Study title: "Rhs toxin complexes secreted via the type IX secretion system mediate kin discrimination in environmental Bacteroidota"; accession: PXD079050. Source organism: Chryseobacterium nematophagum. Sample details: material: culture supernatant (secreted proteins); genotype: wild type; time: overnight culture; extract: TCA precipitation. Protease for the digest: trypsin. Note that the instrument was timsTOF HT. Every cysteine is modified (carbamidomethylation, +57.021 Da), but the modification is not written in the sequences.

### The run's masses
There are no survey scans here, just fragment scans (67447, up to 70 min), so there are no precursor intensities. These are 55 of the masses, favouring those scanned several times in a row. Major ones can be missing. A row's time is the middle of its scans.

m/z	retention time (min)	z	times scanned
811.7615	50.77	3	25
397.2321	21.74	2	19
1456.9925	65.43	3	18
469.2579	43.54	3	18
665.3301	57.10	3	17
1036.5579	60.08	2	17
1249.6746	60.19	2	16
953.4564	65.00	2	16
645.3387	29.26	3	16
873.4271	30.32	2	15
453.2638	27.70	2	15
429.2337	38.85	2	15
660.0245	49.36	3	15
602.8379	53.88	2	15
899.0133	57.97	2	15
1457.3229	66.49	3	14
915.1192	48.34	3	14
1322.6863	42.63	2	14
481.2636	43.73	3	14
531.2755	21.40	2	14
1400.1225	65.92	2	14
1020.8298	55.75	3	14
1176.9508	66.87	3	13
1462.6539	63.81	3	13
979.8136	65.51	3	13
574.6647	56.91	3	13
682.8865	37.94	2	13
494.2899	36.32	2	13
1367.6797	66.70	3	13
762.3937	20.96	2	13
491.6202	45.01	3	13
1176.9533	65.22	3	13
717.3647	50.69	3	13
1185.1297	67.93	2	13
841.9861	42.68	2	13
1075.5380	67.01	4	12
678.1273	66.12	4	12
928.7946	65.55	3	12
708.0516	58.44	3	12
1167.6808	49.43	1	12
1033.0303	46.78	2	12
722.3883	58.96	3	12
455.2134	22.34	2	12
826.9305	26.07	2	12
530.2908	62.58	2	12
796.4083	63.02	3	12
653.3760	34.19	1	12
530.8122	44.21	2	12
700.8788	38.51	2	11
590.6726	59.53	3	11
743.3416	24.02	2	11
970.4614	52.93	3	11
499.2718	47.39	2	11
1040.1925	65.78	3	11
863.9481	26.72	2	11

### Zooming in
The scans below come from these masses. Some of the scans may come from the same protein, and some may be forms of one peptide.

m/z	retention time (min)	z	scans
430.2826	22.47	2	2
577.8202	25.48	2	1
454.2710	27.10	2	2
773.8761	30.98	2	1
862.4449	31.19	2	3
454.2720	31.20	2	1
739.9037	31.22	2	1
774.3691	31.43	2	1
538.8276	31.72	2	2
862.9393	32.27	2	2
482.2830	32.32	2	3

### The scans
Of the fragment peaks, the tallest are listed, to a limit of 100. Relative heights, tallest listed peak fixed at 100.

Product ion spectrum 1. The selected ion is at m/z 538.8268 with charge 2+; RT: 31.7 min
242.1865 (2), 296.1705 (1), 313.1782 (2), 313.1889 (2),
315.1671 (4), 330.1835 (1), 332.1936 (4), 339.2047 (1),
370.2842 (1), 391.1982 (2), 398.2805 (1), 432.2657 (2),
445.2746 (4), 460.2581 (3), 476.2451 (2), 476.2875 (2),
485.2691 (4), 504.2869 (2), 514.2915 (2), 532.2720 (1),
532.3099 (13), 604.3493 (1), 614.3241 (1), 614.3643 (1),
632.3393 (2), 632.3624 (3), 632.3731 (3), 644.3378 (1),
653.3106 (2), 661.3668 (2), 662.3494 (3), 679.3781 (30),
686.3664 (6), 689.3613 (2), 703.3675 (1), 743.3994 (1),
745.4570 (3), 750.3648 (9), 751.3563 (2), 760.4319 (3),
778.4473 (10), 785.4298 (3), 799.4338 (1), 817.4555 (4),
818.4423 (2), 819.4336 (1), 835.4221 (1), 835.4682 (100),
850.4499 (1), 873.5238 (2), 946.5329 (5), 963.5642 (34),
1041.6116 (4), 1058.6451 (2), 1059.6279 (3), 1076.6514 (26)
Proposed peptides:
- LKGVFSLQGK 99%
Fragment matches: {"y3+": 332.1936, "y4+": 445.2746, "y5+": 532.3099, "y6+": 679.3781, "y7+": 778.4473, "y8+": 835.4682, "y9+": 963.5642, "b2+": 242.1865, "b4+": 398.2805, "b6+": 632.3731, "b7+": 745.4570, "b8+": 873.5238, "y3-NH3+": 315.1671, "y6-H2O+": 661.3668, "y6-NH3+": 662.3494, "y7-H2O+": 760.4319, "y8-H2O+": 817.4555, "y8-NH3+": 818.4423, "y9-NH3+": 946.5329, "b6-H2O+": 614.3643, "a4+": 370.2842, "parent+": 1076.6514, "int. GVFS": 391.1982}

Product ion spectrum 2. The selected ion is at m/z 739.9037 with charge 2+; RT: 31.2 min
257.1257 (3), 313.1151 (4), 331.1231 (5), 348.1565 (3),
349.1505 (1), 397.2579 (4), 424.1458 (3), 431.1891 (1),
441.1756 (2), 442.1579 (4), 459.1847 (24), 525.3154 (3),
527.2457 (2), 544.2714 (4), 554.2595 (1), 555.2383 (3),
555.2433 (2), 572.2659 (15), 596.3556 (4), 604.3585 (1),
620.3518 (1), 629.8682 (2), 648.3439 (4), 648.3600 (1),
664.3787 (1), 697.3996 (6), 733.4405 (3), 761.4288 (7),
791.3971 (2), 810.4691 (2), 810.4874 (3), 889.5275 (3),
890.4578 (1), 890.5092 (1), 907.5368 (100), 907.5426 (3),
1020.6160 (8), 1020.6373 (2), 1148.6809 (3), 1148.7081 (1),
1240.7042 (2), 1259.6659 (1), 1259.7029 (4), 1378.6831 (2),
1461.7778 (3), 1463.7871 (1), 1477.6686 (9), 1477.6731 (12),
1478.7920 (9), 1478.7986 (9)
Proposed peptides:
- SDQQIPLTAQHLK 99%
Fragment matches: {"y3+": 397.2579, "y4+": 525.3154, "y5+": 596.3556, "y6+": 697.3996, "y7+": 810.4874, "y8+": 907.5368, "y9+": 1020.6160, "y10+": 1148.6809, "b3+": 331.1231, "b4+": 459.1847, "b5+": 572.2659, "y8-H2O+": 889.5275, "y8-NH3+": 890.5092, "y11-NH3+": 1259.7029, "y11-H2O++": 629.8682, "b3-H2O+": 313.1151, "b4-H2O+": 441.1756, "b4-NH3+": 442.1579, "b5-H2O+": 554.2595, "b5-NH3+": 555.2433, "a4+": 431.1891, "a5+": 544.2714, "parent+": 1478.7986, "int. QQ": 257.1257, "int. PLTAQH": 648.3439}

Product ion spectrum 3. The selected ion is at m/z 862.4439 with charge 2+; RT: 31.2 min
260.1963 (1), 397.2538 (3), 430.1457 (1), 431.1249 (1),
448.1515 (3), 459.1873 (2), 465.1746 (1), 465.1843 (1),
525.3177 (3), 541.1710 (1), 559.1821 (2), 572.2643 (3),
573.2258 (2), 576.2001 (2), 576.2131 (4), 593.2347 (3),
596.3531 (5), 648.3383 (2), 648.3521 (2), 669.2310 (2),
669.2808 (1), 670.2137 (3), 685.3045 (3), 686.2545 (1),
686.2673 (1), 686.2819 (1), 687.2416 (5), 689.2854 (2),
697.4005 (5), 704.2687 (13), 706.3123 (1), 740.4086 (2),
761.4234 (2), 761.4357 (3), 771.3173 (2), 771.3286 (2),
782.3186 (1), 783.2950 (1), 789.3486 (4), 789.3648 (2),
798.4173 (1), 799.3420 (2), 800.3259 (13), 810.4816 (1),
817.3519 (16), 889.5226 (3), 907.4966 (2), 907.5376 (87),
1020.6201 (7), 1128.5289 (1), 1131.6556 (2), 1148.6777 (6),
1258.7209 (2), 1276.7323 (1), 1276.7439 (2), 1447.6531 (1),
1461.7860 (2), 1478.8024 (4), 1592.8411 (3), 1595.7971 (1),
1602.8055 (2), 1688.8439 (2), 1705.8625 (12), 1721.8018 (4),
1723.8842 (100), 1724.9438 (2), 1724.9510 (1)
Compared with scan 2, the neutral mass is about 245.08 Da heavier. The peaks in common include that scan's y3+, y4+, y5+, y6+, y7+, y8+, y9+ and y10+. Shifted by that mass: scan 2's b3+ to 576.2131 (b5+ here), b4+ to 704.2687 (b6+ here), b5+ to 817.3519 (b7+ here).
Proposed peptides:
- MNSDQQIPLTAQHLK 99%
Fragment matches: {"y2+": 260.1963, "y3+": 397.2538, "y4+": 525.3177, "y5+": 596.3531, "y6+": 697.4005, "y7+": 810.4816, "y8+": 907.5376, "y9+": 1020.6201, "y10+": 1148.6777, "y11+": 1276.7323, "y13+": 1478.8024, "y14+": 1592.8411, "b4+": 448.1515, "b5+": 576.2131, "b6+": 704.2687, "b7+": 817.3519, "b10+": 1128.5289, "y8-H2O+": 889.5226, "y10-NH3+": 1131.6556, "y11-H2O+": 1258.7209, "y13-NH3+": 1461.7860, "b4-H2O+": 430.1457, "b4-NH3+": 431.1249, "b5-NH3+": 559.1821, "b6-H2O+": 686.2545, "b6-NH3+": 687.2416, "b7-H2O+": 799.3420, "b7-NH3+": 800.3259, "b13-NH3+": 1447.6531, "parent+": 1723.8842, "int. SDQQ": 459.1873}

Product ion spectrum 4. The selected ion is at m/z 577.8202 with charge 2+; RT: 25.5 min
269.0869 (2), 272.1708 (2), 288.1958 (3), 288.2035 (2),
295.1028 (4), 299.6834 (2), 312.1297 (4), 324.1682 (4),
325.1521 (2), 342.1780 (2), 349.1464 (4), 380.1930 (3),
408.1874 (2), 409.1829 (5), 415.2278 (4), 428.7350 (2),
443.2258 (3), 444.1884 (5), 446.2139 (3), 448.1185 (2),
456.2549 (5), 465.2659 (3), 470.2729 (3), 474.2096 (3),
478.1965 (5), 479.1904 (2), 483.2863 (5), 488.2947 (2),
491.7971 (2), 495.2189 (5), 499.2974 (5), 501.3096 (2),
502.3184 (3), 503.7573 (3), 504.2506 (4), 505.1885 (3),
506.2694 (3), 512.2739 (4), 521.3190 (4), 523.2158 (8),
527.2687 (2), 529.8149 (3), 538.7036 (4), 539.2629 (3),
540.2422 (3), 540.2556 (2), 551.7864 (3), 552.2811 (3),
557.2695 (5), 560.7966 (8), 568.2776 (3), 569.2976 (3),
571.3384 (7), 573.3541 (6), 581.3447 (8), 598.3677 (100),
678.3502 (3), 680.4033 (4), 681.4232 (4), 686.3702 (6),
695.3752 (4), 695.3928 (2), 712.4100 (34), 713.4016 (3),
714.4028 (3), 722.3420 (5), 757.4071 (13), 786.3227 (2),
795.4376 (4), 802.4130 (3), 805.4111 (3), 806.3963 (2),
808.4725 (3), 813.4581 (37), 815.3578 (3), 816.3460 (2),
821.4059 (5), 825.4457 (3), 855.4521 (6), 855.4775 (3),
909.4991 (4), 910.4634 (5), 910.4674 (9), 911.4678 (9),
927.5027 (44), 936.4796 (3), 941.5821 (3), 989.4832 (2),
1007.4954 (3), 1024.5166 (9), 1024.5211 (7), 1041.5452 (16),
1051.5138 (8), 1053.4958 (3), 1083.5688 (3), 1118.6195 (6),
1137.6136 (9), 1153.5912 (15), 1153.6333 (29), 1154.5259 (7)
Proposed peptides:
- LNNTNPNVLR 99%
Fragment matches: {"y2+": 288.2035, "y5+": 598.3677, "y6+": 712.4100, "y7+": 813.4581, "y8+": 927.5027, "y9+": 1041.5452, "b3+": 342.1780, "b4+": 443.2258, "b5+": 557.2695, "y5-NH3+": 581.3447, "y8-H2O+": 909.4991, "y8-NH3+": 910.4674, "y9-NH3+": 1024.5166, "y9-H2O++": 512.2739, "b3-H2O+": 324.1682, "b3-NH3+": 325.1521, "b5-H2O+": 539.2629, "b5-NH3+": 540.2422, "a4+": 415.2278, "y8-NH3+ isotope": 911.4678}

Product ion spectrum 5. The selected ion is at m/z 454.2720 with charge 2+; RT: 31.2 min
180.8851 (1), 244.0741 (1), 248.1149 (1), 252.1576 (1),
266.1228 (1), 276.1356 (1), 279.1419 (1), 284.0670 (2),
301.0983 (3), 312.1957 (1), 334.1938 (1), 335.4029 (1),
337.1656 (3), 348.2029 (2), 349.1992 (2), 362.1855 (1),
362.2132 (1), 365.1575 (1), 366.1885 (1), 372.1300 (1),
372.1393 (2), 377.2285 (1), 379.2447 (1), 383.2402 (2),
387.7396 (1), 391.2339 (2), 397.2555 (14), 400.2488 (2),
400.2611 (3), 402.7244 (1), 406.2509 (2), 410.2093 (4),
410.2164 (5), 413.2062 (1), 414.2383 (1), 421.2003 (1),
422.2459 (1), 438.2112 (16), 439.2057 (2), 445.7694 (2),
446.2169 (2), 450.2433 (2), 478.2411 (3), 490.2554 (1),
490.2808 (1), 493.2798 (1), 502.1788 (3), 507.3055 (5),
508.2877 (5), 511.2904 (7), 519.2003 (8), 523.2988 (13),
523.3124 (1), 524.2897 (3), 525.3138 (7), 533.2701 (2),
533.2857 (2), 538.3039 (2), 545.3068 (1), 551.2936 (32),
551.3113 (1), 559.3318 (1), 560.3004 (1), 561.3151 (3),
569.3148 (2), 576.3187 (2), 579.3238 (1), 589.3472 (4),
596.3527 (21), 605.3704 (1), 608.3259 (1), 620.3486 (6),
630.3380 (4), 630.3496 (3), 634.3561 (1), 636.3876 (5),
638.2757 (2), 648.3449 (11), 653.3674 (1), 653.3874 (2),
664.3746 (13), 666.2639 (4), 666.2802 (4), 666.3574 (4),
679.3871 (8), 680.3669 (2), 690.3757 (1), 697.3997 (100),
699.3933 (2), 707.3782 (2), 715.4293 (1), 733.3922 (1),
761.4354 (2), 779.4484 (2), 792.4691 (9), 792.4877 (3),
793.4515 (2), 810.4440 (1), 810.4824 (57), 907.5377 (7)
Relative to scan 2, the neutral mass is about 571.26 Da lighter. The peaks in common include scan 2's y3+, y4+, y5+, y6+ and y7+.
Proposed peptides:
- PLTAQHLK 99%
Fragment matches: {"y3+": 397.2555, "y4+": 525.3138, "y5+": 596.3527, "y6+": 697.3997, "y6++": 349.1992, "y7+": 810.4824, "b3+": 312.1957, "b5+": 511.2904, "b6+": 648.3449, "b7+": 761.4354, "y3-H2O+": 379.2447, "y4-H2O+": 507.3055, "y4-NH3+": 508.2877, "y5-NH3+": 579.3238, "y6-H2O+": 679.3871, "y6-NH3+": 680.3669, "y7-H2O+": 792.4691, "y7-NH3+": 793.4515, "b5-H2O+": 493.2798, "b6-H2O+": 630.3380, "a6+": 620.3486, "parent+": 907.5377, "int. QH": 266.1228, "int. TAQH": 438.2112, "int. AQHL": 450.2433}

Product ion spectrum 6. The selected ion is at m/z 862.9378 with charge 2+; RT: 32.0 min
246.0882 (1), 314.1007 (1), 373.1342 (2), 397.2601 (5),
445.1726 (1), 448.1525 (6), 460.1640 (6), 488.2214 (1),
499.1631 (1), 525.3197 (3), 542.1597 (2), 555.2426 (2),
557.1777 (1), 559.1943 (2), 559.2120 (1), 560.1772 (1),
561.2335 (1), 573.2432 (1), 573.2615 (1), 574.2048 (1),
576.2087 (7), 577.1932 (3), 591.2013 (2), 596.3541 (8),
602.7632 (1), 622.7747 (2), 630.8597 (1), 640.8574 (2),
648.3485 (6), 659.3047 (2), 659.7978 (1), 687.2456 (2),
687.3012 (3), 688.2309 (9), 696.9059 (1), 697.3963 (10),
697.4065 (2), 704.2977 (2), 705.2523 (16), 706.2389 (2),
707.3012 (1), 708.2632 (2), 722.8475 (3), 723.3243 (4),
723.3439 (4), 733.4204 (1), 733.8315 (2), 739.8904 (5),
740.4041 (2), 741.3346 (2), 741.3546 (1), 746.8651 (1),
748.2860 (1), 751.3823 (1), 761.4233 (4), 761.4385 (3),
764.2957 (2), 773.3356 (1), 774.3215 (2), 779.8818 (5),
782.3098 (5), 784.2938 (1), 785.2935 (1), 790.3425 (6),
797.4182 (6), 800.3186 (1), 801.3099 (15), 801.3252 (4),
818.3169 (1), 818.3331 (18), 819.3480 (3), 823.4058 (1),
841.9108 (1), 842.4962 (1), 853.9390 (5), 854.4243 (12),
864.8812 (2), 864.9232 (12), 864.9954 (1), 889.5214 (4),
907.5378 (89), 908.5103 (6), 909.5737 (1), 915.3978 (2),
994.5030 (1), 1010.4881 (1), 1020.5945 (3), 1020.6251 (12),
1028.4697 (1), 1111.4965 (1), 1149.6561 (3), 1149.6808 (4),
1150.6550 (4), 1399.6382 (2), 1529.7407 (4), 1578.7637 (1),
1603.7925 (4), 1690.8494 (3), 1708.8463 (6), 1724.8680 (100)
Compared with scan 3, the neutral mass is about 0.99 Da heavier. Recurring here: scan 3's b4+, b5+, y3+, y4+, y5+, y6+, y8+ and y9+. Shifted by that mass: scan 3's b6+ to 705.2523, b7+ to 818.3331, y10+ to 1149.6561.
Proposed peptides:
- MNSDQQ(+0.98)IPLTAQHLK 75%
- MNSDQ(+0.98)QIPLTAQHLK 25%
Localization is not certain.
Fragment matches, assuming the first: {"y3+": 397.2601, "y4+": 525.3197, "y5+": 596.3541, "y6+": 697.3963, "y8+": 907.5378, "y9+": 1020.6251, "y10+": 1149.6561, "y13++": 740.4041, "y14++": 797.4182, "b2+": 246.0882, "b4+": 448.1525, "b5+": 576.2087, "b6+": 705.2523, "b7+": 818.3331, "b8+": 915.3978, "b9+": 1028.4697, "b14+": 1578.7637, "y8-H2O+": 889.5214, "y11-NH3++": 630.8597, "b6-H2O+": 687.2456, "b6-NH3+": 688.2309, "b7-H2O+": 800.3186, "b7-NH3+": 801.3099, "b10-H2O+": 1111.4965, "a7+": 790.3425, "parent-H2O++": 853.9390, "parent-NH3++": 854.4243, "parent+": 1724.8680, "int. DQQ(+0.98)": 373.1342, "int. NSDQ": 445.1726, "int. PLTAQH": 648.3485}

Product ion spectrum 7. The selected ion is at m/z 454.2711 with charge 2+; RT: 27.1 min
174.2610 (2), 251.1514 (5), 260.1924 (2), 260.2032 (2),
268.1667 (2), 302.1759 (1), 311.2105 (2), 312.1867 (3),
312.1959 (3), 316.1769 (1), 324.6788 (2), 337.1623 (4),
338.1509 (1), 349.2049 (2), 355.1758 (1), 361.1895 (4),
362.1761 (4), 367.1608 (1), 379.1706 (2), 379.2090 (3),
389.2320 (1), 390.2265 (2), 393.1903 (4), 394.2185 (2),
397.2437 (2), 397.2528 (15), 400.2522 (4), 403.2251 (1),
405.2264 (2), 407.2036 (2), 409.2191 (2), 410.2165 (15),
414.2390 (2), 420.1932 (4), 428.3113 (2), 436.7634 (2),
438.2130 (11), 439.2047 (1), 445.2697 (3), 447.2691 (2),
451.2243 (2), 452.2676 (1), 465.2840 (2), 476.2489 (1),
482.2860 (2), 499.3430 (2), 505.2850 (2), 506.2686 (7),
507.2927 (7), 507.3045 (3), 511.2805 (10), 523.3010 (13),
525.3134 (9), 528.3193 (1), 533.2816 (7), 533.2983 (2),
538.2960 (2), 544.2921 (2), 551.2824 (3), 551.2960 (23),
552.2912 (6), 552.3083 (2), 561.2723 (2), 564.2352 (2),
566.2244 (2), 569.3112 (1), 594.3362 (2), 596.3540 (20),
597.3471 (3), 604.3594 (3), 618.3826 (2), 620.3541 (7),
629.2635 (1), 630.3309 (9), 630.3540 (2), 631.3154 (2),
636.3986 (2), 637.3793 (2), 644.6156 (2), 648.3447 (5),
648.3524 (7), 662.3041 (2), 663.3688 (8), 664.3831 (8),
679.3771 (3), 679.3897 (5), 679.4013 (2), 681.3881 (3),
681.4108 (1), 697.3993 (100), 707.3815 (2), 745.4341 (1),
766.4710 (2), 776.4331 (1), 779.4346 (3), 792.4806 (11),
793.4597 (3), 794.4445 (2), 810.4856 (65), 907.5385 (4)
The same precursor as scan 5, but 4 min earlier. The peaks in common include scan 5's b5+, b6+, y3+, y4+, y5+, y6+, y6++ and y7+.
Proposed peptides:
- PLTAQHLK 99%
Fragment matches: {"y2+": 260.1924, "y3+": 397.2528, "y4+": 525.3134, "y5+": 596.3540, "y6+": 697.3993, "y6++": 349.2049, "y7+": 810.4856, "b3+": 312.1959, "b5+": 511.2805, "b6+": 648.3447, "b6++": 324.6788, "y4-H2O+": 507.3045, "y6-H2O+": 679.3897, "y7-H2O+": 792.4806, "y7-NH3+": 793.4597, "b6-H2O+": 630.3309, "b6-NH3+": 631.3154, "a6+": 620.3541, "parent-H2O++": 445.2697, "parent+": 907.5385, "int. HL": 251.1514, "int. AQH": 337.1623, "int. QHL": 379.2090, "int. TAQH": 438.2130}

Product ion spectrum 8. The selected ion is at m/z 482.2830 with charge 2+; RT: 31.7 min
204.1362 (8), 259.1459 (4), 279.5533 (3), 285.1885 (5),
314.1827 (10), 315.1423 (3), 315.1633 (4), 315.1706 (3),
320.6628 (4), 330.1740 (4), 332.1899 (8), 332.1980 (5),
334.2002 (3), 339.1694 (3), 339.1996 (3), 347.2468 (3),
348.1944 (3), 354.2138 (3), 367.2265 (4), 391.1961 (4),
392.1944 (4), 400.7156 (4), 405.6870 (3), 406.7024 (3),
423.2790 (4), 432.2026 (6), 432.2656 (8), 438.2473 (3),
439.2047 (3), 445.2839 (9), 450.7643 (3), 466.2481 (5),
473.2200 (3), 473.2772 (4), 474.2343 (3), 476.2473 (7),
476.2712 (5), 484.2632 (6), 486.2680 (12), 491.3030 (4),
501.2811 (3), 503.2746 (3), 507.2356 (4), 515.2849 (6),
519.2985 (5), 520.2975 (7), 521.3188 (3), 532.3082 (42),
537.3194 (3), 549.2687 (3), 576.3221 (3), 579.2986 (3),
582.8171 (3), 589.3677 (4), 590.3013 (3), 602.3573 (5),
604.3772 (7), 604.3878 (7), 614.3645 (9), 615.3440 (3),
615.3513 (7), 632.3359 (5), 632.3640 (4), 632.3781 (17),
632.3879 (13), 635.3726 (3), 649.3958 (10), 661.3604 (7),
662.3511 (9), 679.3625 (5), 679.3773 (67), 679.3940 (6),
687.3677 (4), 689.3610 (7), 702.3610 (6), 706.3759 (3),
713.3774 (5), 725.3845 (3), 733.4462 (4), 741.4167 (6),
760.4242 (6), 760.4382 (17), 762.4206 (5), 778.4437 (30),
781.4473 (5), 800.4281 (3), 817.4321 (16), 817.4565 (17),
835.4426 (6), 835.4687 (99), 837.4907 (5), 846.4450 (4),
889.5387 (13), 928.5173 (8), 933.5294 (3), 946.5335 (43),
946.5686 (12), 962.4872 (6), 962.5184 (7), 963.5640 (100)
Relative to scan 1, this peptide measures about 113.09 Da lighter. The peaks in common include scan 1's y3+, y4+, y5+, y6+, y7+ and y8+. Shifted by that mass: scan 1's b4+ to 285.1885 (b3+ here), b6+ to 519.2985 (b5+ here), b7+ to 632.3781 (b6+ here), b8+ to 760.4382 (b7+ here).
Proposed peptides:
- KGVFSLQGK 99%
Fragment matches: {"y2+": 204.1362, "y3+": 332.1899, "y4+": 445.2839, "y5+": 532.3082, "y6+": 679.3773, "y7+": 778.4437, "y8+": 835.4687, "b3+": 285.1885, "b4+": 432.2656, "b5+": 519.2985, "b6+": 632.3781, "b7+": 760.4382, "b8+": 817.4565, "y3-H2O+": 314.1827, "y3-NH3+": 315.1633, "y5-NH3+": 515.2849, "y6-H2O+": 661.3604, "y6-NH3+": 662.3511, "b5-H2O+": 501.2811, "b6-H2O+": 614.3645, "b6-NH3+": 615.3513, "b8-NH3+": 800.4281, "b8-NH3++": 400.7156, "parent-H2O++": 473.2772, "parent+": 963.5640, "int. FSL": 348.1944, "int. GVFS": 391.1961}

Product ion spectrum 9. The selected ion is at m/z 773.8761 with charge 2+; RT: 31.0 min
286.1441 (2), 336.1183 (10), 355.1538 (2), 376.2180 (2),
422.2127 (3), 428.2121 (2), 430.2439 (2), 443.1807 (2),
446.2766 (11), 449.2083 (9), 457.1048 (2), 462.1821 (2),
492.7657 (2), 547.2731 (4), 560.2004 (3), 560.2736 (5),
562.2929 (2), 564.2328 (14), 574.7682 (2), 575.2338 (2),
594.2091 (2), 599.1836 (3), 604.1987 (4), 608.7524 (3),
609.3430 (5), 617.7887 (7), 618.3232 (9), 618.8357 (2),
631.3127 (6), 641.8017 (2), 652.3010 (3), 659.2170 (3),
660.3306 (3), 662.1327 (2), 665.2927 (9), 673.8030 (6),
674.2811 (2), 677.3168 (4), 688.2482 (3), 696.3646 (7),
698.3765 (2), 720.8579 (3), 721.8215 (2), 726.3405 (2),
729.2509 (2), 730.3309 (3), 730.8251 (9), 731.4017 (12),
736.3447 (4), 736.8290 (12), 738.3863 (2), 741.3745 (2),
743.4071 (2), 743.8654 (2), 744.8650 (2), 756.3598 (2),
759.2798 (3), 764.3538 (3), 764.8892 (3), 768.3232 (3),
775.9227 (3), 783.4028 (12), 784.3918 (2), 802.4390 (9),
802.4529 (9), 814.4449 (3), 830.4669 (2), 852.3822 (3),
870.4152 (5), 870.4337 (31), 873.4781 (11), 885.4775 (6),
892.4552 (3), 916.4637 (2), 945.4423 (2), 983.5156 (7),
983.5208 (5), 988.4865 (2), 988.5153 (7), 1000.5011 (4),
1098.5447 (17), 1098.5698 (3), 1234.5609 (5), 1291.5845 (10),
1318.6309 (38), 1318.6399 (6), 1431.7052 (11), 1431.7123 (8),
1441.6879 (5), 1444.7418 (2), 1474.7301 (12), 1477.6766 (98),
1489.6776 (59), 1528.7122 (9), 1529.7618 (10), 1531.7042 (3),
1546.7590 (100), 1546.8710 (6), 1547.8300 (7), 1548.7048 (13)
Proposed peptides:
- DLGYDISSSYGKNK 99%
Fragment matches: {"y4+": 446.2766, "y5+": 609.3430, "y6+": 696.3646, "y7+": 783.4028, "y8+": 870.4337, "y9+": 983.5156, "y10+": 1098.5447, "y11++": 631.3127, "y12+": 1318.6309, "y13+": 1431.7123, "b3+": 286.1441, "b4+": 449.2083, "b5+": 564.2328, "b6+": 677.3168, "b7+": 764.3538, "int. GYD": 336.1183}

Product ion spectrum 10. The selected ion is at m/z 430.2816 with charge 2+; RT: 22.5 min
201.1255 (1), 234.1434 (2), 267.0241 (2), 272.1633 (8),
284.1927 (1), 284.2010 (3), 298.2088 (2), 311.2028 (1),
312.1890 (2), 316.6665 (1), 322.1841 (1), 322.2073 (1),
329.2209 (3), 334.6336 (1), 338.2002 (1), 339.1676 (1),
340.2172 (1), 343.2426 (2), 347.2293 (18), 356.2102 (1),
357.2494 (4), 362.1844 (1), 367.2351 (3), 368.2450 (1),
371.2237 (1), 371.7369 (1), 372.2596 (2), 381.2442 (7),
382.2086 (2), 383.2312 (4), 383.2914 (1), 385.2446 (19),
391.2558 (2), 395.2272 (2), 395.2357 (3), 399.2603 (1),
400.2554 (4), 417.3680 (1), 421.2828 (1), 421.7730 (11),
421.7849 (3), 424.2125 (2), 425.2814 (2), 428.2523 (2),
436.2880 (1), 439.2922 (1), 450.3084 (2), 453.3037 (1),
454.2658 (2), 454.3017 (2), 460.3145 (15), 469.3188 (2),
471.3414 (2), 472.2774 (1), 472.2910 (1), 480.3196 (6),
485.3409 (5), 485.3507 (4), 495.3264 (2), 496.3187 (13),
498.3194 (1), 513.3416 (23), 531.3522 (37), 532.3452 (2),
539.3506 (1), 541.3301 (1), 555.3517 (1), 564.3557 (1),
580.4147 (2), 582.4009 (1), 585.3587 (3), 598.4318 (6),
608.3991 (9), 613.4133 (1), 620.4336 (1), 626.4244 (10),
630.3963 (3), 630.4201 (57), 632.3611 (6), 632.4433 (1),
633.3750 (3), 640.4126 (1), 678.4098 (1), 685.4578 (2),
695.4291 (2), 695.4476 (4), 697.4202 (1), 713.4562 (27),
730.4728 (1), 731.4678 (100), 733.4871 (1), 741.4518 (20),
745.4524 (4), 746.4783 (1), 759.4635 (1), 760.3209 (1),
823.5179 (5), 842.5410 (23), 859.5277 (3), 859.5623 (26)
Proposed peptides:
- KTVAILSK 99%
Fragment matches: {"y2+": 234.1434, "y3+": 347.2293, "y4+": 460.3145, "y5+": 531.3522, "y6+": 630.4201, "y7+": 731.4678, "b3+": 329.2209, "b4+": 400.2554, "b5+": 513.3416, "b6+": 626.4244, "b7+": 713.4562, "b3-NH3+": 312.1890, "b4-NH3+": 383.2312, "b5-H2O+": 495.3264, "b5-NH3+": 496.3187, "b7-H2O+": 695.4476, "a4+": 372.2596, "a6+": 598.4318, "a7+": 685.4578, "parent-H2O++": 421.2828, "parent-NH3++": 421.7730, "parent+": 859.5623, "int. TV": 201.1255, "int. TVA": 272.1633, "int. TVAI": 385.2446}

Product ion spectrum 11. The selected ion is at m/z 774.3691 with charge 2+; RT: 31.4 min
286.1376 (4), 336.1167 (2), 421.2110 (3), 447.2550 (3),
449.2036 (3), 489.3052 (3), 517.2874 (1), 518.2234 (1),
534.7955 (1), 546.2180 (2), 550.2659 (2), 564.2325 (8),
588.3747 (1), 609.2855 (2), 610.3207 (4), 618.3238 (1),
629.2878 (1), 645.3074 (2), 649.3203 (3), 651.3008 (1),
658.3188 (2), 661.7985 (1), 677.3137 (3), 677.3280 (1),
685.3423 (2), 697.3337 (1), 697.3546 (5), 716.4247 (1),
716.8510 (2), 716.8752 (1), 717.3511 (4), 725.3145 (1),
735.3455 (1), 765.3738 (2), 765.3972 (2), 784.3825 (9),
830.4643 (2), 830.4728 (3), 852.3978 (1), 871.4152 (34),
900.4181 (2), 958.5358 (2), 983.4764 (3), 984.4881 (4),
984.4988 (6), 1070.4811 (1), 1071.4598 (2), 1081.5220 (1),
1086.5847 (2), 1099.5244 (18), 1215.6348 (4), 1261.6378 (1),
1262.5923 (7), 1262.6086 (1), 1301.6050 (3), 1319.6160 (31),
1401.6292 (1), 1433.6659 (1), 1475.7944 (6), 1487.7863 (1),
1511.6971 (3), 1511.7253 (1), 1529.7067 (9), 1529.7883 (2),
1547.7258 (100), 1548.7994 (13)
Against scan 9, the neutral mass is about 0.99 Da heavier. Recurring here: scan 9's b3+, b4+, b5+ and b6+. Moved by the same mass: scan 9's y4+ to 447.2550, y5+ to 610.3207, y6+ to 697.3546, y7+ to 784.3825, y8+ to 871.4152.
Proposed peptides:
- DLGYDISSSYGKN(+0.98)K 95%
Fragment matches: {"y4+": 447.2550, "y5+": 610.3207, "y6+": 697.3546, "y7+": 784.3825, "y8+": 871.4152, "y9+": 984.4988, "y10+": 1099.5244, "y10++": 550.2659, "y11+": 1262.5923, "y12+": 1319.6160, "y13++": 716.8510, "b3+": 286.1376, "b4+": 449.2036, "b5+": 564.2325, "b6+": 677.3137, "b13+": 1401.6292, "y10-H2O+": 1081.5220, "y12-H2O+": 1301.6050, "y12-H2O++": 651.3008, "b5-H2O+": 546.2180, "a4+": 421.2110, "a6+": 649.3203, "parent+": 1547.7258, "int. GYD": 336.1167, "y13++ isotope": 717.3511}

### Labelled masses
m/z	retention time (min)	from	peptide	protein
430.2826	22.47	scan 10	KTVAILSK	Aerolysin family beta-barrel pore-forming toxin (A0A3M7LCF7)
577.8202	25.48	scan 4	LNNTNPNVLR	Aerolysin family beta-barrel pore-forming toxin (A0A3M7LCF7)
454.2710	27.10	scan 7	PLTAQHLK	Aerolysin family beta-barrel pore-forming toxin (A0A3M7LCF7)
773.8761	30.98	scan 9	DLGYDISSSYGKNK	Aerolysin family beta-barrel pore-forming toxin (A0A3M7LCF7)
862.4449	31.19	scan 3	MNSDQQIPLTAQHLK	Aerolysin family beta-barrel pore-forming toxin (A0A3M7LCF7)
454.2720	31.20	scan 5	PLTAQHLK	Aerolysin family beta-barrel pore-forming toxin (A0A3M7LCF7)
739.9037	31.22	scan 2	SDQQIPLTAQHLK	Aerolysin family beta-barrel pore-forming toxin (A0A3M7LCF7)
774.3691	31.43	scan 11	DLGYDISSSYGKN(+0.98)K	Aerolysin family beta-barrel pore-forming toxin (A0A3M7LCF7)
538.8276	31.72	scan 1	LKGVFSLQGK	Aerolysin family beta-barrel pore-forming toxin (A0A3M7LCF7)
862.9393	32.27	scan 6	MNSDQQ(+0.98)IPLTAQHLK (site uncertain)	Aerolysin family beta-barrel pore-forming toxin (A0A3M7LCF7)
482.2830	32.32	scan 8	KGVFSLQGK	Aerolysin family beta-barrel pore-forming toxin (A0A3M7LCF7)

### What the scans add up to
- Scans 1, 2, 3, 4, 5, 6, 7, 8, 9, 10 and 11: 8 peptides of Aerolysin family beta-barrel pore-forming toxin (D1632_08630, A0A3M7LCF7). These scans cover residues 64-112 and 252-259 of its 330 residues.